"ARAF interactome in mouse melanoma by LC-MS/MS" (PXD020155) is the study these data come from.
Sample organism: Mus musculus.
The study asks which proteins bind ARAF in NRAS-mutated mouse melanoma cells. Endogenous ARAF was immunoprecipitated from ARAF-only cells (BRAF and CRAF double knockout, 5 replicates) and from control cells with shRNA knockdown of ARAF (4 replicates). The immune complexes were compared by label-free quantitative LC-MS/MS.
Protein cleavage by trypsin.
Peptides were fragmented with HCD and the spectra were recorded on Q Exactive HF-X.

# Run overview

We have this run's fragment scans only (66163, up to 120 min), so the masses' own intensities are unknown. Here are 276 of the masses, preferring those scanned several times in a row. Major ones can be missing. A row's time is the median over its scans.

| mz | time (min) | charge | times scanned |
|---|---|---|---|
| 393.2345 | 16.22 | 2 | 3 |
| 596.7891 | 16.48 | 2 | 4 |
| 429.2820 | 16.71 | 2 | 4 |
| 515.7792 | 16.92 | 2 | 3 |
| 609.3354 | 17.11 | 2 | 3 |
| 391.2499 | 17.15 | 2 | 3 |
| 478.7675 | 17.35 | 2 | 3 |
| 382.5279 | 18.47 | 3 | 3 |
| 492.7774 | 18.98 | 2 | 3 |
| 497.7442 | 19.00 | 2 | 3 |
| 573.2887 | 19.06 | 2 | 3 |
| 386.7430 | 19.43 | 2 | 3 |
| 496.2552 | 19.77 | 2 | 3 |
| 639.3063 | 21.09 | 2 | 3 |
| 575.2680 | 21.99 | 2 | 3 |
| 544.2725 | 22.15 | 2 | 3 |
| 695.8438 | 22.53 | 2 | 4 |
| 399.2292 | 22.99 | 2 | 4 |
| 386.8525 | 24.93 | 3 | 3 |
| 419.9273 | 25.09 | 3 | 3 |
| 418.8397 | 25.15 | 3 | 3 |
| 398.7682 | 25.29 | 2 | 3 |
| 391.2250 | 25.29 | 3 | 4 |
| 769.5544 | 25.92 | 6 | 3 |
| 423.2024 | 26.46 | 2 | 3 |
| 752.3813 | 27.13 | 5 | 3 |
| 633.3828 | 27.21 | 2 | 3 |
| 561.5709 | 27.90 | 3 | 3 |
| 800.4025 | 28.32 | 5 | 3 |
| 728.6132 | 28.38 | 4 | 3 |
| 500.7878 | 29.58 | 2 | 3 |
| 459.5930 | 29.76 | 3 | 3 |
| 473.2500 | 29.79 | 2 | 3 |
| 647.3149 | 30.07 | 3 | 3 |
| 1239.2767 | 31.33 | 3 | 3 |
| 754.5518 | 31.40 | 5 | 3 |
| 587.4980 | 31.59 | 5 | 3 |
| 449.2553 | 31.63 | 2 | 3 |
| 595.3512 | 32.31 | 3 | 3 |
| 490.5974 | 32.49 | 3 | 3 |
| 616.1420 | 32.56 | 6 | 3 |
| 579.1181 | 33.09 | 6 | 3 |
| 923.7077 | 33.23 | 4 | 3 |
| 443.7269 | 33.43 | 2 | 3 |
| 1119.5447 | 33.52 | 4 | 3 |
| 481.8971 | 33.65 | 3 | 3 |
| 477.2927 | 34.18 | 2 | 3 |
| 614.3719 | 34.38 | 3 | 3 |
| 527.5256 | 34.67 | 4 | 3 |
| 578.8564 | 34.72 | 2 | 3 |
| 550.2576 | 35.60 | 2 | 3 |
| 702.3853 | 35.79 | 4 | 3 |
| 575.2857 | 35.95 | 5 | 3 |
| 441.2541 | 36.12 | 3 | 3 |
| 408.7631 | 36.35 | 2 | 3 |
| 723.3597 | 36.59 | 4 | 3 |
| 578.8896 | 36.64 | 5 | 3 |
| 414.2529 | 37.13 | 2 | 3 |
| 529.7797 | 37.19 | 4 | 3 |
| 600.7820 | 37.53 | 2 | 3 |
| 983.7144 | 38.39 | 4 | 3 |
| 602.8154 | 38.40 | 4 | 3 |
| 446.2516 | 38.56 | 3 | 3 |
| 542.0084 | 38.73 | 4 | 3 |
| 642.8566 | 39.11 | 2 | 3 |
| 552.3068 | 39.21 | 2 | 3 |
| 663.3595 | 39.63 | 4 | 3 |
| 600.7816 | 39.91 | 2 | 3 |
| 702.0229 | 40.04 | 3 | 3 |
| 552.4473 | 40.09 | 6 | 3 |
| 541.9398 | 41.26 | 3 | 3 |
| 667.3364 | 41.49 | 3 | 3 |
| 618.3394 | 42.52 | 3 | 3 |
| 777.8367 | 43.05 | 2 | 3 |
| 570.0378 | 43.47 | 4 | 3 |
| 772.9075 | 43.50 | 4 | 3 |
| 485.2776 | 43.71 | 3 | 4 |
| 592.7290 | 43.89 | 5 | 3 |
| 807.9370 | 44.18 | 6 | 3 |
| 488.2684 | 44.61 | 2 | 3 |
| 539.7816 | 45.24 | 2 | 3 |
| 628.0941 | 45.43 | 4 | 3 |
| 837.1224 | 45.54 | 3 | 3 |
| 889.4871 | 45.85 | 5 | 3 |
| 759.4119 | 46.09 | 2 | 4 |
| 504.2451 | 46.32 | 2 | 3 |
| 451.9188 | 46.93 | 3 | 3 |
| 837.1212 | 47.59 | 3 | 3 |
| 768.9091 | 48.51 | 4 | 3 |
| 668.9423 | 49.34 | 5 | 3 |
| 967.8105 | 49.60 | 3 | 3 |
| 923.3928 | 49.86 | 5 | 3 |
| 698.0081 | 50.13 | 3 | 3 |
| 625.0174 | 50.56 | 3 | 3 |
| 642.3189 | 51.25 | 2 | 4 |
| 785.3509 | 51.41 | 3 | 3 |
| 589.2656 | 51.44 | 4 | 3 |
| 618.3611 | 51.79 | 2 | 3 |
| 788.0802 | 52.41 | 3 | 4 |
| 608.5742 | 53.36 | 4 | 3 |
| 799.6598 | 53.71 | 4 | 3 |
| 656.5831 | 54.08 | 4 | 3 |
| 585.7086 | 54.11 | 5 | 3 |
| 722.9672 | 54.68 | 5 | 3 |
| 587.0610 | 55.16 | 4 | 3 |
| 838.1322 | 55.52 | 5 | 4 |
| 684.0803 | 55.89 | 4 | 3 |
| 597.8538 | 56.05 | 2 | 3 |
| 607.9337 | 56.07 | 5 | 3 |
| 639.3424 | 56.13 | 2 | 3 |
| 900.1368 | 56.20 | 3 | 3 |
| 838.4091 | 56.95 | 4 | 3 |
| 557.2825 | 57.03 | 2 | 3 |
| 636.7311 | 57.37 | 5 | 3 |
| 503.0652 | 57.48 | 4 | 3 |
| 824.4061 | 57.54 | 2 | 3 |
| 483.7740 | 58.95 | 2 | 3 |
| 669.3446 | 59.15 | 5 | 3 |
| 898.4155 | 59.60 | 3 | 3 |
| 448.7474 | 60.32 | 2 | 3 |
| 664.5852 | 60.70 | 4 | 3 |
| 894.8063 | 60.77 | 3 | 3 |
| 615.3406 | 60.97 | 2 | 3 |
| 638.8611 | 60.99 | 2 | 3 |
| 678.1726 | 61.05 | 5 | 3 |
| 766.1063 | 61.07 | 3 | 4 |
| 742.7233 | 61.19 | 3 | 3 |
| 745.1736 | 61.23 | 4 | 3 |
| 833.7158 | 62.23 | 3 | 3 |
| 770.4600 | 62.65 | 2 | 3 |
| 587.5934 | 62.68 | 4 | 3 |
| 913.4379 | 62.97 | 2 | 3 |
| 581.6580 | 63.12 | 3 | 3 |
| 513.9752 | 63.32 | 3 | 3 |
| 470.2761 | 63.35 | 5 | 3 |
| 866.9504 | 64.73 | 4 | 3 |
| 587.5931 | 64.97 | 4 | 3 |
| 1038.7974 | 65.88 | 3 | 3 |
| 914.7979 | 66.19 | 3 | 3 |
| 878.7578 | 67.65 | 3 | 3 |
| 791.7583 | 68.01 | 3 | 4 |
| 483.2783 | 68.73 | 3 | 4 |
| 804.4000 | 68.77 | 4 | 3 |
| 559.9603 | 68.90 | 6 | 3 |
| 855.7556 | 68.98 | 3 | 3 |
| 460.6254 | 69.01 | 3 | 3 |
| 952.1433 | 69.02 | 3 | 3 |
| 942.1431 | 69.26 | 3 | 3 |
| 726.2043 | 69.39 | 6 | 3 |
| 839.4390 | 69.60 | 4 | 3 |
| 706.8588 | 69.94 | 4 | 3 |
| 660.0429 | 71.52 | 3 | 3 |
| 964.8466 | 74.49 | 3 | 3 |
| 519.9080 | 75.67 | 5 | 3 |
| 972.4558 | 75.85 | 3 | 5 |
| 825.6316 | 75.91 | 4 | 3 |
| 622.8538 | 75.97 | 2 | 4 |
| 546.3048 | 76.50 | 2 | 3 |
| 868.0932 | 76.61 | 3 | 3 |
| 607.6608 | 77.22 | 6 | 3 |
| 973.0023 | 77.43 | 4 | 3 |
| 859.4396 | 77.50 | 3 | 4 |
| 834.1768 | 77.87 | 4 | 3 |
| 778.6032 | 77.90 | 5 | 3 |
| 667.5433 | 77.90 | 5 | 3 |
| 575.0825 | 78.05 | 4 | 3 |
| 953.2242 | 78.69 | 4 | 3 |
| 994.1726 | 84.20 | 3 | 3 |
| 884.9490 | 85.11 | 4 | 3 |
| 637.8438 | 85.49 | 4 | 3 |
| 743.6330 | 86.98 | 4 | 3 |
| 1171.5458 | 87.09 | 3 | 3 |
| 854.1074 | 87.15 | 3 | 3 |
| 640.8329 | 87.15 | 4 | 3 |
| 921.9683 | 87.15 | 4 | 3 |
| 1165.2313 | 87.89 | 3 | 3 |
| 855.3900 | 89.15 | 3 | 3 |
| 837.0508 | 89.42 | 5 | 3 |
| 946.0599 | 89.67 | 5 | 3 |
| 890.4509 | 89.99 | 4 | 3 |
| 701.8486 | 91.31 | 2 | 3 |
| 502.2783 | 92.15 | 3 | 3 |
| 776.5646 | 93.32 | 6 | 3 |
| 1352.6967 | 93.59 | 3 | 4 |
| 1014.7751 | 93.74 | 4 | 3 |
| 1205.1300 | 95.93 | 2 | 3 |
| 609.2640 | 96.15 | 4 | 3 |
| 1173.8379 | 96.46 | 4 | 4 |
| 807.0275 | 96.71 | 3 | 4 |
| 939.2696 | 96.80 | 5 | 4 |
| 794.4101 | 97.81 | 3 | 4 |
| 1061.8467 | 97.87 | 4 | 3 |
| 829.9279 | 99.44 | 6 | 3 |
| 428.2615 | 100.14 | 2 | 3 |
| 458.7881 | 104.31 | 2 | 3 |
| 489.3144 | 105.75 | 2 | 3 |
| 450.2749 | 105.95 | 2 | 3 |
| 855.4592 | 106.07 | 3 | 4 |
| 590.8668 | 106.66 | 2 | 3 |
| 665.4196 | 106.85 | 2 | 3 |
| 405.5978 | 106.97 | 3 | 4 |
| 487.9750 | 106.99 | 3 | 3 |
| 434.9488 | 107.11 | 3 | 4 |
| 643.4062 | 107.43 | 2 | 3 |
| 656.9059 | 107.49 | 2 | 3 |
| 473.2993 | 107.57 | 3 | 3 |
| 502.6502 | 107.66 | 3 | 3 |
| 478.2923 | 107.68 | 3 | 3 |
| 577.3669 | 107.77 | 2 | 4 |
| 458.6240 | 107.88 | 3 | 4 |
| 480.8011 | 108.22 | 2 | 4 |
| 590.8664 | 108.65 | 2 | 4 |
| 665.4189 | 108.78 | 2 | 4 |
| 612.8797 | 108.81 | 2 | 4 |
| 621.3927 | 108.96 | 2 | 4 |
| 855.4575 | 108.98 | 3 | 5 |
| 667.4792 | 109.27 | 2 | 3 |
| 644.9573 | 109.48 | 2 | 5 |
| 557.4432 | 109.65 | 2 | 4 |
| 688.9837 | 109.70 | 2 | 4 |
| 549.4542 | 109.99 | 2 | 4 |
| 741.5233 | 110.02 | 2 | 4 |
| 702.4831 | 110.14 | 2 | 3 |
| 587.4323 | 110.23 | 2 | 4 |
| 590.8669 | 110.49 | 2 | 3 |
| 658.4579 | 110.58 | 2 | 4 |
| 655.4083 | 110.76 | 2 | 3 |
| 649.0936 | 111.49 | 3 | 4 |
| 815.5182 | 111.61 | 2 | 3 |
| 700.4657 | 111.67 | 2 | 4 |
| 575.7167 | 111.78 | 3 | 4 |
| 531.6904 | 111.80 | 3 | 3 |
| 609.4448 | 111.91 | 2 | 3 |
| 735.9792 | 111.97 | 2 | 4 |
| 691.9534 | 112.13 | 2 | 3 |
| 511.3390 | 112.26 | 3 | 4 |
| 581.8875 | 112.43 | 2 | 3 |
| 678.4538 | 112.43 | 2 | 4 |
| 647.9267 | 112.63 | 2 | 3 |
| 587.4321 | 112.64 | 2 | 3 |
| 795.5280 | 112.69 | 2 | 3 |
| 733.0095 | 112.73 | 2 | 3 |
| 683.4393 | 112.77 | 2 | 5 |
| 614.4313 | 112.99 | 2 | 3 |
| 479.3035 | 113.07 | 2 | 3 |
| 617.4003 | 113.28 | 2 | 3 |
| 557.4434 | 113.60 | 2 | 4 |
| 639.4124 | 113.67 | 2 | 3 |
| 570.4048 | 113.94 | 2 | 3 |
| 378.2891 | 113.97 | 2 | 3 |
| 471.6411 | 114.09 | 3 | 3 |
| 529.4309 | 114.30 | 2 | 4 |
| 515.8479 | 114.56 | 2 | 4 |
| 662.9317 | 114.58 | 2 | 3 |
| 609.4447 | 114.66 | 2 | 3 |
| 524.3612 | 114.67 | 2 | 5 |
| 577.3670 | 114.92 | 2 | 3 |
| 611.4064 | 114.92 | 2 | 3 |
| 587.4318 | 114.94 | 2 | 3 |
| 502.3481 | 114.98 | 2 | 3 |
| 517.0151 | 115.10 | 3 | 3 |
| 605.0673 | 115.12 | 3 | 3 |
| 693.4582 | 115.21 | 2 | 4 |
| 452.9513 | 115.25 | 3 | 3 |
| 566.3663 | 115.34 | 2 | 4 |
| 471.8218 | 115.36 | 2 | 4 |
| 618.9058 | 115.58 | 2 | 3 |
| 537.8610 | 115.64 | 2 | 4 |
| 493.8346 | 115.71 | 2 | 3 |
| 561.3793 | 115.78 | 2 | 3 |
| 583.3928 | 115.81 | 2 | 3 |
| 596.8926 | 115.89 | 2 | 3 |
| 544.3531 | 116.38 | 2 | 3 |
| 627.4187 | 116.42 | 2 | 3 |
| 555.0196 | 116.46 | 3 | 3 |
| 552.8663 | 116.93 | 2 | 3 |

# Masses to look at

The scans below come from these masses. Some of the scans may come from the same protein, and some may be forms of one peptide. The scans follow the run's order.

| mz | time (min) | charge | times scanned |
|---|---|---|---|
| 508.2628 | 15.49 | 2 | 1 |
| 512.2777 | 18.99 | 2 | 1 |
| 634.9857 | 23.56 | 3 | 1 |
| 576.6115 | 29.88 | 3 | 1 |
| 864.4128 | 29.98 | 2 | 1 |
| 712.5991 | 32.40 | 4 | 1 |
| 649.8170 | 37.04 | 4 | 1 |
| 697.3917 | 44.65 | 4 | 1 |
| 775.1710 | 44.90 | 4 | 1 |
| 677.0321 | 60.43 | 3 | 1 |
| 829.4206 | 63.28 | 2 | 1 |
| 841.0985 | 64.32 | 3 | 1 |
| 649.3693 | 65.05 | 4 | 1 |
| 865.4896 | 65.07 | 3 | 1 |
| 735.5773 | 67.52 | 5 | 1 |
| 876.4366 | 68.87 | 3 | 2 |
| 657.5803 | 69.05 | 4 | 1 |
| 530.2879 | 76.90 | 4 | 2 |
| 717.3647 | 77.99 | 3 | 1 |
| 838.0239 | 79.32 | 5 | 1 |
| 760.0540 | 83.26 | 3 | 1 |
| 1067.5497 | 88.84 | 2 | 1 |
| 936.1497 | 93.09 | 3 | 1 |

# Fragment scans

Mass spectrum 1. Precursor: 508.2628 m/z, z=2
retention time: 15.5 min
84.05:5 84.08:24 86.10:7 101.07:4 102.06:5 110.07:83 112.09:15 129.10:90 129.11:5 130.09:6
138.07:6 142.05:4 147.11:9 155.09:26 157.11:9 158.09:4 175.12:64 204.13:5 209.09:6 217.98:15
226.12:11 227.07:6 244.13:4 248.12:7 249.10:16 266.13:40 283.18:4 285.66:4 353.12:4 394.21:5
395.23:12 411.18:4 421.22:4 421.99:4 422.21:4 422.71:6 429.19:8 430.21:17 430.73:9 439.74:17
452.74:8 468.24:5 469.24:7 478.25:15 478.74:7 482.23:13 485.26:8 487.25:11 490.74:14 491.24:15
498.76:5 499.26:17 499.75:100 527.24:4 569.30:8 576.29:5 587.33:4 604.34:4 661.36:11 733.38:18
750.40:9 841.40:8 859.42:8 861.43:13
Annotated peaks: 175.12 y(1) +R, 750.40 y(5), 439.74 y(6)²⁺ +Q, 266.13 b(2) +HQ, 429.19 b(3) +Y, 841.40 b(6) +QQR, 157.11 y(1)-H2O, 158.09 y(1)-NH3, 285.66 y(4)-NH3²⁺, 733.38 y(5)-NH3, 861.43 y(6)-NH3, 248.12 b(2)-H2O, 249.10 b(2)-NH3, 411.18 b(3)-H2O, 499.26 precursor-H2O²⁺, 499.75 precursor-NH3²⁺, 576.29 internal-YQQR, 84.05 immonium Q-NH3, 101.07 immonium Q, 110.07 immonium H, 112.09 immonium R-NH3, 129.11 immonium R
Candidate: HQYQQRR
Assignment confidence: 0.95

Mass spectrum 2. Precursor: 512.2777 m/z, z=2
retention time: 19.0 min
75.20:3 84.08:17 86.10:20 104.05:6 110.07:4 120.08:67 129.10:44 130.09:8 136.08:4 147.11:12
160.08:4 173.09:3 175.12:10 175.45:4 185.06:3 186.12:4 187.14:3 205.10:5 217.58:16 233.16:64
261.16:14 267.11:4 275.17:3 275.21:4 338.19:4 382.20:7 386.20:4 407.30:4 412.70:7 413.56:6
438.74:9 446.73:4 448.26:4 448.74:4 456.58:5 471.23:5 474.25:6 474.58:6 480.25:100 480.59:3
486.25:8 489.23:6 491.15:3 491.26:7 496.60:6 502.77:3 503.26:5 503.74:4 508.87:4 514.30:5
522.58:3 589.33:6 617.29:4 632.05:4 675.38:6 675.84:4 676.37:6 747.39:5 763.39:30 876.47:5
Annotated peaks: 147.11 y(1) +K, 275.17 y(2) +Q, 589.33 y(5) +GKE, 676.37 y(6) +S, 763.39 y(7) +S, 382.20 y(7)²⁺, 876.47 y(8) +L, 438.74 y(8)²⁺, 261.16 b(2) +FL, 129.10 y(1)-H2O, 130.09 y(1)-NH3, 386.20 y(3)-H2O, 514.30 y(4)-H2O, 233.16 a(2), 186.12 internal-GK, 84.08 immonium K-NH3, 86.10 immonium L/I, 120.08 immonium F
Candidate: FLSSGKEQK
Assignment confidence: 0.99

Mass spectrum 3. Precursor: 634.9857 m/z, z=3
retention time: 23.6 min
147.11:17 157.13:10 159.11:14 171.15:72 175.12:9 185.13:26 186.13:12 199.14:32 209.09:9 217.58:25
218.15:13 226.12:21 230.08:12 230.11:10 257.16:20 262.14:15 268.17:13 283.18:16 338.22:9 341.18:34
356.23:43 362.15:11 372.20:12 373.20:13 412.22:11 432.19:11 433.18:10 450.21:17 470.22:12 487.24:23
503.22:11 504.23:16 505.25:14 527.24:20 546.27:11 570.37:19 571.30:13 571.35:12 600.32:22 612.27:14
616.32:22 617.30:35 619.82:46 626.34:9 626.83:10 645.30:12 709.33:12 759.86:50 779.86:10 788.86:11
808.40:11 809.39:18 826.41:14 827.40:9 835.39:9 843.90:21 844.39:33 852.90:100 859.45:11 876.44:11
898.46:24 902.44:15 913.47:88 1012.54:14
Annotated peaks: 147.11 y(1) +K, 645.30 y(11)²⁺, 709.33 y(12)²⁺ +Q, 759.86 y(13)²⁺ +T, 809.39 y(14)²⁺ +V, 852.90 y(15)²⁺ +S, 902.44 y(16)²⁺ +V, 199.14 b(2) +VV, 843.90 y(15)-H2O²⁺, 844.39 y(15)-NH3²⁺, 268.17 b(3)-H2O, 171.15 a(2)
Candidate: VVSVTQNSGSENRNFHK
Assignment confidence: 0.90

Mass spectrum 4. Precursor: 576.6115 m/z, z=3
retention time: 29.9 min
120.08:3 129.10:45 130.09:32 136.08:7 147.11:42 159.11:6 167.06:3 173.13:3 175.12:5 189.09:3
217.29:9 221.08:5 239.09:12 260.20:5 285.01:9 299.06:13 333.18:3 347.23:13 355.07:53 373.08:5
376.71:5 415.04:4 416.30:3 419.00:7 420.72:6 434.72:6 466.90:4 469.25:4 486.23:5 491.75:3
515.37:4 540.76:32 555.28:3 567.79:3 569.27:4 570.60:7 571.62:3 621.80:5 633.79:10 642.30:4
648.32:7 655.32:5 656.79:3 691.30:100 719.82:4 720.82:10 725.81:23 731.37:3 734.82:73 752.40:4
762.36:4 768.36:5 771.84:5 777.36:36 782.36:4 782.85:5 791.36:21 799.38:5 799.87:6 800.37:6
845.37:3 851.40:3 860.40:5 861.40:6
Annotated peaks: 147.11 y(1) +K, 260.20 y(2) +I, 347.23 y(3) +S, 648.32 y(6) +GED, 860.40 y(8) +PD, 621.80 y(11)²⁺ +PRE, 466.90 y(12)³⁺ +R, 486.23 b(4), 434.72 b(7)²⁺ +PRE, 540.76 b(9)²⁺ +PD, 569.27 b(10)²⁺ +G, 633.79 b(11)²⁺ +E, 691.30 b(12)²⁺ +D, 734.82 b(13)²⁺ +S, 791.36 b(14)²⁺ +I, 129.10 y(1)-H2O, 130.09 y(1)-NH3, 799.38 y(14)-NH3²⁺, 851.40 b(7)-NH3, 725.81 b(13)-H2O²⁺, 782.36 b(14)-H2O²⁺, 782.85 b(14)-NH3²⁺, 570.60 precursor-H2O³⁺, 799.87 y(14)-NH3²⁺ iso1
Candidate: (+42.01)-ASERPREPDGEDSIK
Assignment confidence: 0.99

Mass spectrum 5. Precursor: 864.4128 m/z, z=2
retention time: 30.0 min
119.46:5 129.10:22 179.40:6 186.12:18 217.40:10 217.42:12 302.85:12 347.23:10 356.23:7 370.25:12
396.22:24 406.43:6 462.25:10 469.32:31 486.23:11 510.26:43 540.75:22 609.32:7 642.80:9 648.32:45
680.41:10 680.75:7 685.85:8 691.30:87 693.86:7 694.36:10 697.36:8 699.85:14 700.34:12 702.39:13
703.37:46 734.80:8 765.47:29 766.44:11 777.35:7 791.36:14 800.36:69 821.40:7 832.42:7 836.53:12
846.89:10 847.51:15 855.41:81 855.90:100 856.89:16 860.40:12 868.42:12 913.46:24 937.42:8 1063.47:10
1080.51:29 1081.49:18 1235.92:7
The same neutral mass as scan 4, at another charge and at about the same time. Shared peaks include scan 4's b(4), b(9)²⁺, b(12)²⁺, b(14)²⁺, y(3), y(6) and y(8).
Annotated peaks: 347.23 y(3) +SIK, 462.25 y(4) +D, 648.32 y(6) +GE, 860.40 y(8) +PD, 699.85 y(12)²⁺, 486.23 b(4), 868.42 b(7) +PRE, 1080.51 b(9) +PD, 540.75 b(9)²⁺, 691.30 b(12)²⁺ +GED, 791.36 b(14)²⁺ +SI, 129.10 y(1)-H2O, 1063.47 b(9)-NH3, 855.41 precursor-H2O²⁺, 855.90 precursor-NH3²⁺
Candidate: (+42.01)-ASERPREPDGEDSIK
Assignment confidence: 0.99

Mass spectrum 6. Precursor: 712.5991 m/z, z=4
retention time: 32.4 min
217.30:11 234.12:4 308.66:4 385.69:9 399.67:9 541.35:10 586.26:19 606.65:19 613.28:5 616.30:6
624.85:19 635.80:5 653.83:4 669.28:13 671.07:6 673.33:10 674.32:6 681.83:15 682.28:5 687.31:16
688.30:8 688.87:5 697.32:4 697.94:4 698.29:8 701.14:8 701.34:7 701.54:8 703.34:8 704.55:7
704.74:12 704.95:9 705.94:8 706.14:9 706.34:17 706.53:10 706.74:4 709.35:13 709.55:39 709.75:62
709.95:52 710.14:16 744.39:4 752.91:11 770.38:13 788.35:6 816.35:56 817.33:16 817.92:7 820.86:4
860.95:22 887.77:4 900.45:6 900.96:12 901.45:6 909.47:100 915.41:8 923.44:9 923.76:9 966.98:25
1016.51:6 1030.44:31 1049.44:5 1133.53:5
Annotated peaks: 624.85 y(10)²⁺, 688.87 y(11)²⁺ +Q, 752.91 y(12)²⁺ +Q, 860.95 y(14)²⁺ +SE, 909.47 y(15)²⁺ +P, 606.65 y(15)³⁺, 966.98 y(16)²⁺ +D, 1016.51 y(17)²⁺ +V, 586.26 b(6), 687.31 b(7) +T, 816.35 b(8) +E, 915.41 b(9) +V, 1030.44 b(10) +D, 697.32 b(19)³⁺, 744.39 y(12)-NH3²⁺, 900.96 y(15)-NH3²⁺, 399.67 b(8)-H2O²⁺, 788.35 a(8)
Candidate: REGAGDTEVDPSEQQPQQHNLSLRR
Assignment confidence: 0.90

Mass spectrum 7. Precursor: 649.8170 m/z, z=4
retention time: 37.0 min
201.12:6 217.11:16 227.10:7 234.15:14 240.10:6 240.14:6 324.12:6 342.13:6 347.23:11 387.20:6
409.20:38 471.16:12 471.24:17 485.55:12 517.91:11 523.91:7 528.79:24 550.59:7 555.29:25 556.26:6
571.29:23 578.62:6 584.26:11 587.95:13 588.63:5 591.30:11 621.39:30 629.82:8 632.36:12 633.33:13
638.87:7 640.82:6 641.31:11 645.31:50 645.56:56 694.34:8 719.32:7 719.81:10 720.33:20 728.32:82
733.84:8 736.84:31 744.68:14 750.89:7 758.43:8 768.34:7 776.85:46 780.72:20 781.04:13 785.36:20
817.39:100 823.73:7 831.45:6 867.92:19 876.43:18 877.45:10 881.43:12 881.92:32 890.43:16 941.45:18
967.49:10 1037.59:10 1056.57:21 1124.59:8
Annotated peaks: 234.15 y(2) +SK, 347.23 y(3) +L, 591.30 y(5) +ED, 720.33 y(6) +E, 817.39 y(7) +P, 409.20 y(7)²⁺, 1124.59 y(10) +PPL, 780.72 y(20)³⁺, 736.84 b(12)²⁺, 785.36 b(13)²⁺ +P, 523.91 b(13)³⁺, 556.26 b(14)³⁺ +P, 890.43 b(15)²⁺ +L, 240.10 b(2)-NH3, 728.32 b(12)-NH3²⁺, 776.85 b(13)-NH3²⁺, 881.43 b(15)-H2O²⁺, 881.92 b(15)-NH3²⁺, 645.31 precursor-H2O⁴⁺, 645.56 precursor-NH3⁴⁺, 201.12 internal-LS, 227.10 internal-EP, 584.26 internal-PEEDL
Candidate: QQENMQRQSRGEPPLPEEDLSK
Assignment confidence: 0.90

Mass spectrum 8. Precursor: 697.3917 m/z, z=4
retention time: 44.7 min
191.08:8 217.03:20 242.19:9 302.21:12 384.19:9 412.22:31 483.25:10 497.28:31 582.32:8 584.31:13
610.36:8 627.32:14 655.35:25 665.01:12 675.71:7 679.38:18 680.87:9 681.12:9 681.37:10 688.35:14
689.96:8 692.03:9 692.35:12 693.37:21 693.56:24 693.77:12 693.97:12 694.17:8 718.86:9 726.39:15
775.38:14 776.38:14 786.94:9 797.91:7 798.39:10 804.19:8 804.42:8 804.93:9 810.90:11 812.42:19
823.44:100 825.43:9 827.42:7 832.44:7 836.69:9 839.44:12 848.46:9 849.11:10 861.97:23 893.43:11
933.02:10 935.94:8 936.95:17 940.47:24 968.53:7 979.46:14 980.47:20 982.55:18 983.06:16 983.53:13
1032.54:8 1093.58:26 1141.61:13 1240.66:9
Annotated peaks: 497.28 y(5), 584.31 y(6) +S, 655.35 y(7) +A, 726.39 y(8) +A, 823.44 y(9) +P, 412.22 y(9)²⁺, 849.11 y(27)³⁺, 242.19 b(2) +KL, 933.02 b(19)²⁺, 982.55 b(20)²⁺ +V, 610.36 b(13)-NH3²⁺, 384.19 internal-PGSAA, 483.25 internal-PGSAAV
Candidate: KLPGSAAVVGVTRKPMSANVPAASPAPGR
Assignment confidence: 0.90

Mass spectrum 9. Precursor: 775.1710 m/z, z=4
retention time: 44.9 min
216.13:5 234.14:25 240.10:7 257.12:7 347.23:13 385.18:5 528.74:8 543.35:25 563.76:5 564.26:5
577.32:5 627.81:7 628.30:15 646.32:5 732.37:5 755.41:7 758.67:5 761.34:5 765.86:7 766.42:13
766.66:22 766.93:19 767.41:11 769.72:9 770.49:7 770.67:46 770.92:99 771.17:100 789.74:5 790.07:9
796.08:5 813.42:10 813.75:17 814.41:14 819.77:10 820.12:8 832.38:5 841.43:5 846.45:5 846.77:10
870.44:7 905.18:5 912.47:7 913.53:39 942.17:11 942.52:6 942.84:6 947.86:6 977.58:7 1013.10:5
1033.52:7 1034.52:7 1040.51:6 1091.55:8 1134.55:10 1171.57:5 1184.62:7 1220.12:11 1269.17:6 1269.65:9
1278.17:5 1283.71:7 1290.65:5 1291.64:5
Annotated peaks: 234.14 y(2) +SK, 347.23 y(3) +L, 543.35 y(5) +PV, 770.49 y(8) +GAV, 913.53 y(18)²⁺, 977.58 y(19)²⁺ +K, 1013.10 y(20)²⁺ +A, 905.18 y(26)³⁺, 947.86 y(27)³⁺ +Q, 257.12 b(2) +QQ, 385.18 b(3) +Q, 1278.17 b(24)²⁺, 216.13 y(2)-H2O, 240.10 b(2)-NH3, 761.34 b(6)-NH3, 832.38 b(7)-NH3, 528.74 b(9)-NH3²⁺, 563.76 b(10)-H2O²⁺, 564.26 b(10)-NH3²⁺, 627.81 b(11)-H2O²⁺, 628.30 b(11)-NH3²⁺, 841.43 b(15)-H2O²⁺, 1184.62 b(22)-NH3²⁺, 1220.12 b(23)-NH3²⁺, 1269.17 b(24)-H2O²⁺, 1269.65 b(24)-NH3²⁺, 770.67 precursor-H2O⁴⁺, 770.92 precursor-NH3⁴⁺, 771.17 precursor-NH3⁴⁺ iso1
Candidate: QQQQQHASHAKPSSRPVVFSVGAVPVLSK
Assignment confidence: 0.90

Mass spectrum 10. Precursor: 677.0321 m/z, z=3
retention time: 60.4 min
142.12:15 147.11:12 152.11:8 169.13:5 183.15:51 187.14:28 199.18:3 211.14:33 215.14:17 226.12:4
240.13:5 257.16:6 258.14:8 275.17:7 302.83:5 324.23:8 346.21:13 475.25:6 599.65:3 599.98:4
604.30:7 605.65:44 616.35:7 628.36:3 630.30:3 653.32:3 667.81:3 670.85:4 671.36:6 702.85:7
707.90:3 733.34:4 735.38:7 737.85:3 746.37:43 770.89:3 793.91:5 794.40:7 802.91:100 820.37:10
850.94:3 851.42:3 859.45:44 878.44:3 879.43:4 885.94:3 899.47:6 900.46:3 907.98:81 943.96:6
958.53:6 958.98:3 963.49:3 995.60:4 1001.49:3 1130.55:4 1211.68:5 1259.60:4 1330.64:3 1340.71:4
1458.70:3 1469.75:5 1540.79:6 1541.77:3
Annotated peaks: 147.11 y(1) +K, 275.17 y(2) +Q, 346.21 y(3) +A, 475.25 y(4) +E, 604.30 y(5) +E, 733.34 y(6) +E, 820.37 y(7) +S, 653.32 y(11)²⁺, 702.85 y(12)²⁺ +V, 746.37 y(13)²⁺ +S, 802.91 y(14)²⁺ +L, 859.45 y(15)²⁺ +L, 907.98 y(16)²⁺ +P, 605.65 y(16)³⁺, 215.14 b(2) +LT, 257.16 y(2)-H2O, 258.14 y(2)-NH3, 737.85 y(13)-NH3²⁺, 793.91 y(14)-H2O²⁺, 794.40 y(14)-NH3²⁺, 850.94 y(15)-NH3²⁺, 899.47 y(16)-NH3²⁺, 187.14 a(2), 671.36 precursor-NH3³⁺, 183.15 internal-PL-CO, 211.14 internal-PL, 324.23 internal-PLL
Candidate: LTPLLSVRESLSEEEAQK
Assignment confidence: 0.99

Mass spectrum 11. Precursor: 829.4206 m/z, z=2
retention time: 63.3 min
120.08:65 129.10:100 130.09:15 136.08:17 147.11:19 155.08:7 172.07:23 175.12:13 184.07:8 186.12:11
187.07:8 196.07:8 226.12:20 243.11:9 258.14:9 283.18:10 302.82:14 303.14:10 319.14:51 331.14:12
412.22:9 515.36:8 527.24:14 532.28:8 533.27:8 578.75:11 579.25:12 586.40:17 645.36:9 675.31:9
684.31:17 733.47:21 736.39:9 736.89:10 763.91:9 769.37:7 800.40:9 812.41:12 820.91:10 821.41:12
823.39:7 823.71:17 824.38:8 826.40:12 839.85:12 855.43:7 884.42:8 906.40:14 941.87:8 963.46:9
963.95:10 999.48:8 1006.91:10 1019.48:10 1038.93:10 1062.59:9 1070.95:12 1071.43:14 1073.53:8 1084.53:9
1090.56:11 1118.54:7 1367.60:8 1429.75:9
Annotated peaks: 175.12 y(1) +R, 855.43 y(7), 1073.53 y(9) +AF, 736.39 y(12)²⁺ +LER, 187.07 b(2) +GE, 527.24 b(9)²⁺, 820.91 precursor-NH3²⁺, 120.08 immonium F, 136.08 immonium Y, 736.89 y(12)²⁺ iso1, 821.41 precursor-NH3²⁺ iso1
Candidate: GELERAFSYYGPLR
Assignment confidence: 0.90

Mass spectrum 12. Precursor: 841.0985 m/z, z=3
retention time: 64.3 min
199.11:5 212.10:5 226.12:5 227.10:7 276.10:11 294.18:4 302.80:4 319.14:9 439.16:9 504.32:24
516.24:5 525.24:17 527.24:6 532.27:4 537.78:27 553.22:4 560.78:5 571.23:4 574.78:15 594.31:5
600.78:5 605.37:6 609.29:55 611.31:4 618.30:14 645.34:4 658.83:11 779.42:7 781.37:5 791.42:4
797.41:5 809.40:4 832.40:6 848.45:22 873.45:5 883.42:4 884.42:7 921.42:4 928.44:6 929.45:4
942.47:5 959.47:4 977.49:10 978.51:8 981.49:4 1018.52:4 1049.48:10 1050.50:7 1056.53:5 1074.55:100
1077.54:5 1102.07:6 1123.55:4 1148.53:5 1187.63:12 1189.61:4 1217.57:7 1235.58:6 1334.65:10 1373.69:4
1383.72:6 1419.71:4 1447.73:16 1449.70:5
Annotated peaks: 294.18 y(2) +FK, 504.32 y(4) +PL, 605.37 y(5) +T, 791.42 y(7) +GE, 848.45 y(8) +G, 977.49 y(9) +E, 1074.55 y(10) +P, 537.78 y(10)²⁺, 1187.63 y(11) +L, 594.31 y(11)²⁺, 276.10 b(2) +M(+15.99)Q, 439.16 b(3) +Y, 921.42 b(7), 1049.48 b(8) +Q, 525.24 b(8)²⁺, 1148.53 b(9) +V, 574.78 b(9)²⁺, 1235.58 b(10) +S, 618.30 b(10)²⁺, 1334.65 b(11) +V, 1447.73 b(12) +L, 959.47 y(9)-H2O, 1056.53 y(10)-H2O, 212.10 b(2)-CH4SO, 516.24 b(8)-H2O²⁺, 1217.57 b(10)-H2O, 609.29 b(10)-H2O²⁺, 658.83 b(11)-H2O²⁺, 199.11 internal-TP, 227.10 internal-PE, 571.23 internal-PEGGET
Candidate: M(+15.99)QYPRQTQVSVLPEGGETPLFK
Assignment confidence: 0.99

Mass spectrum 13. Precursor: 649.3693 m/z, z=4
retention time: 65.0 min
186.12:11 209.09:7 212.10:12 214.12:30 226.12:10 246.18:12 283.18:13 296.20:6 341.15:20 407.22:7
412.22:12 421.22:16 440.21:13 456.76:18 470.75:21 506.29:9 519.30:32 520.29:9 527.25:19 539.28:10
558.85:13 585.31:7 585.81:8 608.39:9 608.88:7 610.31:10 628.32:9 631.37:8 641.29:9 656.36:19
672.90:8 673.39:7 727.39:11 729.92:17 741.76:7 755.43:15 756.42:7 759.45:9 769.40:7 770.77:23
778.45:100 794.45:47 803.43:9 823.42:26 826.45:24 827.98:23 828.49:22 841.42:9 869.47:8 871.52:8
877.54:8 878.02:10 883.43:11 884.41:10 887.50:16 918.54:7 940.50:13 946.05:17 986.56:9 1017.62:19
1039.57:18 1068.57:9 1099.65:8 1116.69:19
Annotated peaks: 246.18 y(2) +VK, 918.54 y(7), 1017.62 y(8) +V, 1116.69 y(9) +V, 558.85 y(9)²⁺, 608.39 y(10)²⁺ +V, 672.90 y(11)²⁺ +E, 729.92 y(12)²⁺ +N, 778.45 y(13)²⁺ +P, 519.30 y(13)³⁺, 827.98 y(14)²⁺ +V, 946.05 y(16)²⁺ +HV, 741.76 y(19)³⁺ +GFK, 770.77 y(20)³⁺ +S, 794.45 y(21)³⁺ +A, 214.12 b(3) +GGV, 841.42 b(9), 421.22 b(9)²⁺, 940.50 b(10) +V, 470.75 b(10)²⁺, 1039.57 b(11) +V, 520.29 b(11)²⁺, 1099.65 y(9)-NH3, 823.42 b(9)-H2O, 412.22 b(9)-H2O²⁺, 186.12 a(3), 212.10 internal-PN, 296.20 internal-VVP, 341.15 internal-PNE, 440.21 internal-VPNE
Candidate: GGVASGFKHVVPNEVVVQRLFQVK
Assignment confidence: 0.99

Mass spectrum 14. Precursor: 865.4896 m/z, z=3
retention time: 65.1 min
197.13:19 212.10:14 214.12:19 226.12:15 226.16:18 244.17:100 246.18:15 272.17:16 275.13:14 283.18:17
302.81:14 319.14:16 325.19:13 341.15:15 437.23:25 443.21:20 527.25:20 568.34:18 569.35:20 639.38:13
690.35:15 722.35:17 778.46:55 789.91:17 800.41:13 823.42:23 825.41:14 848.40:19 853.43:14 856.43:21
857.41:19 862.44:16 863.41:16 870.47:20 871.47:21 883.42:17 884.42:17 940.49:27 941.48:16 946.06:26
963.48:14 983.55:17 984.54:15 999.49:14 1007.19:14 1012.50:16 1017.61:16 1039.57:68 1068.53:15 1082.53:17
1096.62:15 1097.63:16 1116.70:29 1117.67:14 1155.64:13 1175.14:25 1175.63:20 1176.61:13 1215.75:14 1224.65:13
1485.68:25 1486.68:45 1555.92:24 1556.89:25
The same neutral mass as scan 13, at another charge and at about the same time. The peaks in common include scan 13's b(3), b(10), b(11), y(2), y(8), y(9), y(13)²⁺ and y(16)²⁺.
Annotated peaks: 246.18 y(2) +VK, 1017.61 y(8), 1116.70 y(9) +V, 1215.75 y(10) +V, 1555.92 y(13) +PNE, 778.46 y(13)²⁺, 946.06 y(16)²⁺ +HVV, 1155.64 y(20)²⁺, 214.12 b(3) +GGV, 940.49 b(10), 1039.57 b(11) +V, 690.35 b(14)²⁺ +PNE, 1175.14 b(22)²⁺, 823.42 b(9)-H2O, 341.15 internal-PNE
Candidate: GGVASGFKHVVPNEVVVQRLFQVK
Assignment confidence: 0.90

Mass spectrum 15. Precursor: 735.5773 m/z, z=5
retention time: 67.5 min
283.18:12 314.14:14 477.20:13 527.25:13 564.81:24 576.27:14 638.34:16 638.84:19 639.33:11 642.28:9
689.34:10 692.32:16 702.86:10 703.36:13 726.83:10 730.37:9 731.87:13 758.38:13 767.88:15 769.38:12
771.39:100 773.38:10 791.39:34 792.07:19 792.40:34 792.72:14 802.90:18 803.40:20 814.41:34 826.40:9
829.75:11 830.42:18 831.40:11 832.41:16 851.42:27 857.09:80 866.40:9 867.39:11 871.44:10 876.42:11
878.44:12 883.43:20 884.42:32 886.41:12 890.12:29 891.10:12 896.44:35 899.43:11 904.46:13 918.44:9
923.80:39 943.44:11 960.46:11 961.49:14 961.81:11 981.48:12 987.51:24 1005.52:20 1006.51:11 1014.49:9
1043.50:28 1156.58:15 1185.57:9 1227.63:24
Annotated peaks: 564.81 y(10)²⁺, 638.34 y(11)²⁺ +F, 702.86 y(12)²⁺ +E, 802.90 y(14)²⁺ +AE, 981.48 y(17)²⁺ +IED, 1156.58 y(20)²⁺ +PPR, 771.39 y(20)³⁺, 814.41 y(21)³⁺ +E, 857.09 y(22)³⁺ +Q, 890.12 y(23)³⁺ +V, 923.80 y(24)³⁺ +T, 961.49 y(25)³⁺ +L, 692.32 b(6), 791.39 b(7) +V, 904.46 b(8) +L, 1005.52 b(9) +T, 758.38 y(13)-H2O²⁺, 851.42 y(15)-H2O²⁺, 773.38 b(7)-H2O, 987.51 b(9)-H2O, 477.20 internal-PSYE, 576.27 internal-PSYEV, 638.84 y(11)²⁺ iso1, 703.36 y(12)²⁺ iso1, 792.40 b(7) iso1, 803.40 y(14)²⁺ iso1
Candidate: SKPSYEVLTVQEPPRIEDAEEFPNLSVASERR as its M+1 isotope
Assignment confidence: 0.90

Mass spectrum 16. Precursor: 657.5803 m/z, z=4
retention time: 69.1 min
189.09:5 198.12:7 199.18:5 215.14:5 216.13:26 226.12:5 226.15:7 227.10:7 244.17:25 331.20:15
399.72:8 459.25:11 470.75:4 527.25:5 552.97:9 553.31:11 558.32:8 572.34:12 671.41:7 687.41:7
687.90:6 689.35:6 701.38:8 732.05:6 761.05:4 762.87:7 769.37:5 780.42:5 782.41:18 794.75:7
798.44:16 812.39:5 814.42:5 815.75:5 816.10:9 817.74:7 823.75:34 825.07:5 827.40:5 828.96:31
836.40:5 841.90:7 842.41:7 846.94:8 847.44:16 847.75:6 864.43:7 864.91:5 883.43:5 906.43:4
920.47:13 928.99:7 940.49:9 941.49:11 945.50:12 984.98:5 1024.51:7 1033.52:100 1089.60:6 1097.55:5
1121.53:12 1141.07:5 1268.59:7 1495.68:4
Annotated peaks: 244.17 y(2) +PK, 331.20 y(3) +S, 459.25 y(4) +Q, 572.34 y(5) +L, 701.38 y(6) +E, 798.44 y(7) +P, 399.72 y(7)²⁺, 945.50 y(8) +F, 782.41 y(13)²⁺, 846.94 y(14)²⁺ +E, 920.47 y(15)²⁺ +F, 984.98 y(16)²⁺ +E, 1033.52 y(17)²⁺ +P, 689.35 y(17)³⁺, 1097.55 y(18)²⁺ +K, 732.05 y(18)³⁺, 1141.07 y(19)²⁺ +S, 761.05 y(19)³⁺, 794.75 y(20)³⁺ +T, 823.75 y(21)³⁺ +S, 847.44 y(22)³⁺ +A, 841.90 b(15)²⁺, 226.15 y(2)-H2O, 780.42 y(7)-H2O, 1024.51 y(17)-H2O²⁺, 906.43 b(16)-H2O²⁺, 189.09 internal-ST, 198.12 internal-SK-H2O, 216.13 internal-SK, 227.10 internal-PE
Candidate: SASTSKPEFEFSRLDFPELQSPK
Assignment confidence: 0.99

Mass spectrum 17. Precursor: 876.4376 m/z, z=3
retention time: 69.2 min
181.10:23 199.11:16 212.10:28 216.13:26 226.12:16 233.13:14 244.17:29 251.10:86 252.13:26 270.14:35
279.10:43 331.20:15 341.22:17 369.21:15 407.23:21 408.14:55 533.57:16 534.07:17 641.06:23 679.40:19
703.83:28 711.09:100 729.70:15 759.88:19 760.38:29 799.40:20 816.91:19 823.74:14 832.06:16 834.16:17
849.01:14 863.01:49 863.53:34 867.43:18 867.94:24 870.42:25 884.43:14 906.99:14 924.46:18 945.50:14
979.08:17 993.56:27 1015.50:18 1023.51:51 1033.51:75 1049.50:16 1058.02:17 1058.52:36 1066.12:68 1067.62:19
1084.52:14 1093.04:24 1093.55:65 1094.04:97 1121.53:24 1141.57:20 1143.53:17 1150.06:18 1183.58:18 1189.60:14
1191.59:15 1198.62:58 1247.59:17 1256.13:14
Same neutral mass as scan 16, in a different charge state and at about the same time. Shared peaks include that scan's y(2), y(3), y(8), y(17)²⁺ and y(21)³⁺.
Annotated peaks: 244.17 y(2) +PK, 331.20 y(3) +S, 945.50 y(8), 1033.51 y(17)²⁺, 1191.59 y(20)²⁺ +TSK, 823.74 y(21)³⁺ +S, 1183.58 b(21)-H2O²⁺
Candidate: SASTSKPEFEFSRLDFPELQSPK
Assignment confidence: 0.60
Also possible: something unlisted 0.40

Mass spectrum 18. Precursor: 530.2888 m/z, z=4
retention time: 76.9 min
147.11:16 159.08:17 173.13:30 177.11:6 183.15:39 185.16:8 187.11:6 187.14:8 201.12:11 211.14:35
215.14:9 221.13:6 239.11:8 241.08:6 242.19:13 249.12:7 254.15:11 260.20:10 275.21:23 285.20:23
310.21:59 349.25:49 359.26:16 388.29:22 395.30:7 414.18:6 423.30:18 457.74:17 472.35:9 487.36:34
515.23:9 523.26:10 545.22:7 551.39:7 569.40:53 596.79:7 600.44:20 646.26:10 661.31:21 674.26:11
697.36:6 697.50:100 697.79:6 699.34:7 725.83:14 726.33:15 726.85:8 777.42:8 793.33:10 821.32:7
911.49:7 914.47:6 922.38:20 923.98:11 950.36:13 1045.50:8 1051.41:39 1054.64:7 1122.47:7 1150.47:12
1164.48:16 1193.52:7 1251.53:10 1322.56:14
Annotated peaks: no ion series assigned
Candidate: not identified

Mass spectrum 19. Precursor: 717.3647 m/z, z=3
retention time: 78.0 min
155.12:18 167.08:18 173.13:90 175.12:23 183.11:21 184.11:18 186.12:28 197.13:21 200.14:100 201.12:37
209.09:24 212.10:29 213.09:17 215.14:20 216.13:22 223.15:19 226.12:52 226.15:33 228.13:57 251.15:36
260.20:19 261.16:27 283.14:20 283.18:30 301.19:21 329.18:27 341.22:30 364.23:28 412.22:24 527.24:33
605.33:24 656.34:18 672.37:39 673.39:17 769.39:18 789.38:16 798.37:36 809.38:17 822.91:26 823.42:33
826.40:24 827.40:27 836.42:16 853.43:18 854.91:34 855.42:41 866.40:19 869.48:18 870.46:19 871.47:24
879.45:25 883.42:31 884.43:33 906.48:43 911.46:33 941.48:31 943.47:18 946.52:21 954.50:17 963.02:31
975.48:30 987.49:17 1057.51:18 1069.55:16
Annotated peaks: 260.20 y(2) +IK, 798.37 y(13)²⁺, 854.91 y(14)²⁺ +L, 911.46 y(15)²⁺ +L, 975.48 y(16)²⁺ +Q, 201.12 b(2) +SL, 329.18 b(3) +Q, 789.38 y(13)-H2O²⁺, 822.91 y(14)-CH4SO²⁺, 183.11 b(2)-H2O, 173.13 a(2), 301.19 a(3), 823.42 y(14)-CH4SO²⁺ iso1, 855.42 y(14)²⁺ iso1
Candidate: SLQLLMDRVDEM(+15.99)SQDIIK
Assignment confidence: 0.60
Also possible: SLQLLM(+15.99)DRVDEMSQDIIK 0.30

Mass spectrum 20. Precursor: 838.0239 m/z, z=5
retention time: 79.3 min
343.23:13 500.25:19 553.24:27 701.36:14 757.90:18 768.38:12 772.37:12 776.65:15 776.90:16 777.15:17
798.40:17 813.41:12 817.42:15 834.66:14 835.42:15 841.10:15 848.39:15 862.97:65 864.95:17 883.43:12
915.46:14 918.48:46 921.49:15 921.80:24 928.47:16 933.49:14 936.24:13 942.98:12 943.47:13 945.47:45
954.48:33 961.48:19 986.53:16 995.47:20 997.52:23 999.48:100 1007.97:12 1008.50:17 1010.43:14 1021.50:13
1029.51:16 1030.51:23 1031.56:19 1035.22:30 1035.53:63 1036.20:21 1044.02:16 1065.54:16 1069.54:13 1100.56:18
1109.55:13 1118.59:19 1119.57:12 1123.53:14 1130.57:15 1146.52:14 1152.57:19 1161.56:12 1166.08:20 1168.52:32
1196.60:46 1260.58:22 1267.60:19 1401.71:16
Annotated peaks: 945.47 y(9), 1130.57 y(11) +GK, 1401.71 y(14) +GDV, 701.36 y(14)²⁺, 757.90 y(15)²⁺ +L, 862.97 y(17)²⁺ +PL, 928.47 y(18)²⁺ +M, 1065.54 b(20)²⁺, 1166.08 b(22)²⁺ +SN, 1021.50 b(19)-NH3²⁺, 1100.56 b(21)-NH3²⁺
Candidate: NSNMPETQKPPRWGPLGPAASNMPLLGDVGKPVADMVEGK
Assignment confidence: 0.60
Also possible: something unlisted 0.40

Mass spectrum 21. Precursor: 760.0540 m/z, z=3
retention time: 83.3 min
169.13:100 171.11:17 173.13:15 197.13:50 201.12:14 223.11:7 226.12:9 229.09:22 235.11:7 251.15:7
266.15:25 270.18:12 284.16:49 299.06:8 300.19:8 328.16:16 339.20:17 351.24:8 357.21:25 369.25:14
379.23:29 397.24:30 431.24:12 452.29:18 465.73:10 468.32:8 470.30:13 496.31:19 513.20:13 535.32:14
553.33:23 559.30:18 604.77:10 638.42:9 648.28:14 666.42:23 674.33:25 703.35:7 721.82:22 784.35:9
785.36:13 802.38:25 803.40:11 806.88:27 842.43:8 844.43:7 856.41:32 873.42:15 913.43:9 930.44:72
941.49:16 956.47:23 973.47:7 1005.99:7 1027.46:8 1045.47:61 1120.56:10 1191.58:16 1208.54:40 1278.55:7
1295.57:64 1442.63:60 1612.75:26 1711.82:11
Annotated peaks: 431.24 y(3) +FHK, 559.30 y(4) +Q, 674.33 y(5) +D, 802.38 y(6) +Q, 873.42 y(7) +A, 930.44 y(8) +G, 465.73 y(8)²⁺, 1045.47 y(9) +D, 1208.54 y(10) +Y, 604.77 y(10)²⁺, 1295.57 y(11) +S, 648.28 y(11)²⁺, 1442.63 y(12) +F, 721.82 y(12)²⁺, 1612.75 y(14) +GI, 806.88 y(14)²⁺, 1711.82 y(15) +V, 856.41 y(15)²⁺, 956.47 y(17)²⁺ +SI, 1005.99 y(18)²⁺ +V, 703.35 y(19)³⁺ +P, 171.11 b(2) +AV, 666.42 b(7), 785.36 y(6)-NH3, 1027.46 y(9)-H2O, 1278.55 y(11)-NH3, 638.42 a(7), 169.13 internal-VP-CO, 173.13 internal-SI-CO, 197.13 internal-VP, 201.12 internal-SI, 235.11 internal-FS, 266.15 internal-PVS-H2O, 270.18 internal-IVG, 284.16 internal-PVS, 300.19 internal-VSI, 357.21 internal-SIVG, 397.24 internal-PVSI, 496.31 internal-PVSIV, 513.20 internal-FSYD, 553.33 internal-PVSIVG
Candidate: AVPVSIVGIFSYDGAQDQFHK
Assignment confidence: 0.99

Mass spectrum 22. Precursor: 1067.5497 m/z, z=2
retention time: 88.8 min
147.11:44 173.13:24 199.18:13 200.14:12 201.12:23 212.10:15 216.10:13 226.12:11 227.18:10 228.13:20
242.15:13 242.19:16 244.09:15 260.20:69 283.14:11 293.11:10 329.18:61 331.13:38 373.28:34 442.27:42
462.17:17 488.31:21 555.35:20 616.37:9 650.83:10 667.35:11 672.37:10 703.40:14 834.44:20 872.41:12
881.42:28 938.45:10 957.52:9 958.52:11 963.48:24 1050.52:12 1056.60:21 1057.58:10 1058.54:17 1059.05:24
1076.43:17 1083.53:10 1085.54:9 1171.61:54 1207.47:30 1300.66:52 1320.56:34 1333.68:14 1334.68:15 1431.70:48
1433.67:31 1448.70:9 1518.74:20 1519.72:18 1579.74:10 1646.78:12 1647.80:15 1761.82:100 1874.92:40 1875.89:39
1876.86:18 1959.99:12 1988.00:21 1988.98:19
Annotated peaks: 147.11 y(1) +K, 260.20 y(2) +I, 373.28 y(3) +I, 488.31 y(4) +D, 616.37 y(5) +Q, 703.40 y(6) +S, 834.44 y(7) +M, 963.48 y(8) +E, 1333.68 y(11) +RVD, 667.35 y(11)²⁺, 1448.70 y(12) +D, 1579.74 y(13) +M, 201.12 b(2) +SL, 329.18 b(3) +Q, 442.27 b(4) +L, 555.35 b(5) +L, 957.52 b(8) +MDR, 1056.60 b(9) +V, 1171.61 b(10) +D, 1300.66 b(11) +E, 650.83 b(11)²⁺, 1431.70 b(12) +M, 1518.74 b(13) +S, 1646.78 b(14) +Q, 1761.82 b(15) +D, 881.42 b(15)²⁺, 1874.92 b(16) +I, 1988.00 b(17) +I, 242.19 y(2)-H2O, 872.41 b(15)-H2O²⁺, 173.13 a(2), 1959.99 a(17), 1058.54 precursor-H2O²⁺, 1059.05 precursor-NH3²⁺, 199.18 internal-LL-CO, 216.10 internal-SQ, 227.18 internal-LL, 242.15 internal-LQ, 244.09 internal-QD, 331.13 internal-SQD, 462.17 internal-MSQD, 958.52 b(8) iso1, 1334.68 y(11) iso1, 1647.80 b(14) iso1
Candidate: SLQLLMDRVDEMSQDIIK
Assignment confidence: 0.99

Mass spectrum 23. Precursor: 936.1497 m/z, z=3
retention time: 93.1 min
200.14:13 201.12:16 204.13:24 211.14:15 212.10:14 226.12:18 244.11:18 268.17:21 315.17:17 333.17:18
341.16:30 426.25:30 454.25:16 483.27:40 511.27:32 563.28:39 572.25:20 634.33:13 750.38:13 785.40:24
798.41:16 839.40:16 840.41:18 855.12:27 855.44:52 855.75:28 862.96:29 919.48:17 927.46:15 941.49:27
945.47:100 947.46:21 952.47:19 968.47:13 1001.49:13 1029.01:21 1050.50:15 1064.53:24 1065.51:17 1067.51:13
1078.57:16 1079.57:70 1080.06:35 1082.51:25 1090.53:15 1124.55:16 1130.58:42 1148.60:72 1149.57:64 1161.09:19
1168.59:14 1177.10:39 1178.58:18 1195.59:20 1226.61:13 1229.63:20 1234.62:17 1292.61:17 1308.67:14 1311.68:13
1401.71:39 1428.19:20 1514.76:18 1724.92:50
Annotated peaks: 204.13 y(2) +GK, 333.17 y(3) +E, 563.28 y(5) +MV, 945.47 y(9), 1130.58 y(11) +GK, 1401.71 y(14) +GDV, 1514.76 y(15) +L, 1724.92 y(17) +PL, 862.96 y(17)²⁺, 1029.01 y(20)²⁺ +SNM, 1064.53 y(21)²⁺ +A, 1148.60 y(23)²⁺ +PA, 1177.10 y(24)²⁺ +G, 244.11 b(2) +WG, 341.16 b(3) +P, 454.25 b(4) +L, 511.27 b(5) +G, 1082.51 b(11), 315.17 y(3)-H2O, 927.46 y(9)-H2O, 919.48 y(18)-H2O²⁺, 1168.59 y(24)-NH3²⁺, 426.25 a(4), 483.27 a(5), 211.14 internal-PL, 226.12 internal-GPA, 268.17 internal-GPL, 572.25 internal-PAASNM
Candidate: WGPLGPAASNMPLLGDVGKPVADMVEGK
Assignment confidence: 0.99

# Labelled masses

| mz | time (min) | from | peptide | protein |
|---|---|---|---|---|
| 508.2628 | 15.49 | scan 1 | HQYQQRR | Eif3h |
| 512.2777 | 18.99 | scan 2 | FLSSGKEQK | Dido1 |
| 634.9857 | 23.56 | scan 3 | VVSVTQNSGSENRNFHK | Fam111a |
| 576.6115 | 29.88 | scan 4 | (+42.01)-ASERPREPDGEDSIK | Secisbp2 |
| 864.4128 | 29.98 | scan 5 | (+42.01)-ASERPREPDGEDSIK | Secisbp2 |
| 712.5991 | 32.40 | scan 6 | REGAGDTEVDPSEQQPQQHNLSLRR | Dido1 |
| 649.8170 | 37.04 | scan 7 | QQENMQRQSRGEPPLPEEDLSK | Eif3h |
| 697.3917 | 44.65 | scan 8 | KLPGSAAVVGVTRKPMSANVPAASPAPGR | Dido1 |
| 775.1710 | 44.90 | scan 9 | QQQQQHASHAKPSSRPVVFSVGAVPVLSK | Secisbp2 |
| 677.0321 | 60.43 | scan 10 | LTPLLSVRESLSEEEAQK | Srrt |
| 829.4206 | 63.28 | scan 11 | GELERAFSYYGPLR | Srsf7 |
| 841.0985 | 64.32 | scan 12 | M(+15.99)QYPRQTQVSVLPEGGETPLFK | Gsn |
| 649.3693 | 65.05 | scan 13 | GGVASGFKHVVPNEVVVQRLFQVK | Gsn |
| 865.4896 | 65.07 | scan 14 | GGVASGFKHVVPNEVVVQRLFQVK | Gsn |
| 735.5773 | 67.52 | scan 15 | SKPSYEVLTVQEPPRIEDAEEFPNLSVASERR as its M+1 isotope | Secisbp2 |
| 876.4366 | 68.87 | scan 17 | SASTSKPEFEFSRLDFPELQSPK (uncertain) | Secisbp2, if the peptide is right |
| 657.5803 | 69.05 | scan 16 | SASTSKPEFEFSRLDFPELQSPK | Secisbp2 |
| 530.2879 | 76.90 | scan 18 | unlabelled | - |
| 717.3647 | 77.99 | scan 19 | SLQLLMDRVDEM(+15.99)SQDIIK (site uncertain) | Eif3h |
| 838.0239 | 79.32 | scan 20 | NSNMPETQKPPRWGPLGPAASNMPLLGDVGKPVADMVEGK (uncertain) | Secisbp2, if the peptide is right |
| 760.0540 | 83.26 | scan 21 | AVPVSIVGIFSYDGAQDQFHK | Secisbp2 |
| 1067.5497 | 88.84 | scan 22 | SLQLLMDRVDEMSQDIIK | Eif3h |
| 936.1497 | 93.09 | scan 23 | WGPLGPAASNMPLLGDVGKPVADMVEGK | Secisbp2 |

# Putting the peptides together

- Scans 1, 7, 19 and 22: 3 peptides of Eukaryotic translation initiation factor 3 subunit H (Eif3h, Q91WK2). These scans cover residues 242-259 and 275-303 of its 352 residues.
- Scans 2, 6 and 8: 3 peptides of Death-inducer obliterator 1 (Dido1, Q8C9B9). These scans cover residues 37-61, 425-433 and 624-652 of its 2256 residues.
- Scans 4, 5, 9, 15, 16, 21 and 23: 6 peptides of Selenocysteine insertion sequence-binding protein 2 (Secisbp2, Q3U1C4). These scans cover residues 2-16, 209-231, 244-271, 388-419, 462-490 and 746-766 of its 858 residues. Scans 17 and 20 may belong here too.
- Scans 12, 13 and 14: 2 peptides of Gelsolin (Gsn, P13020). These scans cover residues 168-191 and 367-388 of its 780 residues.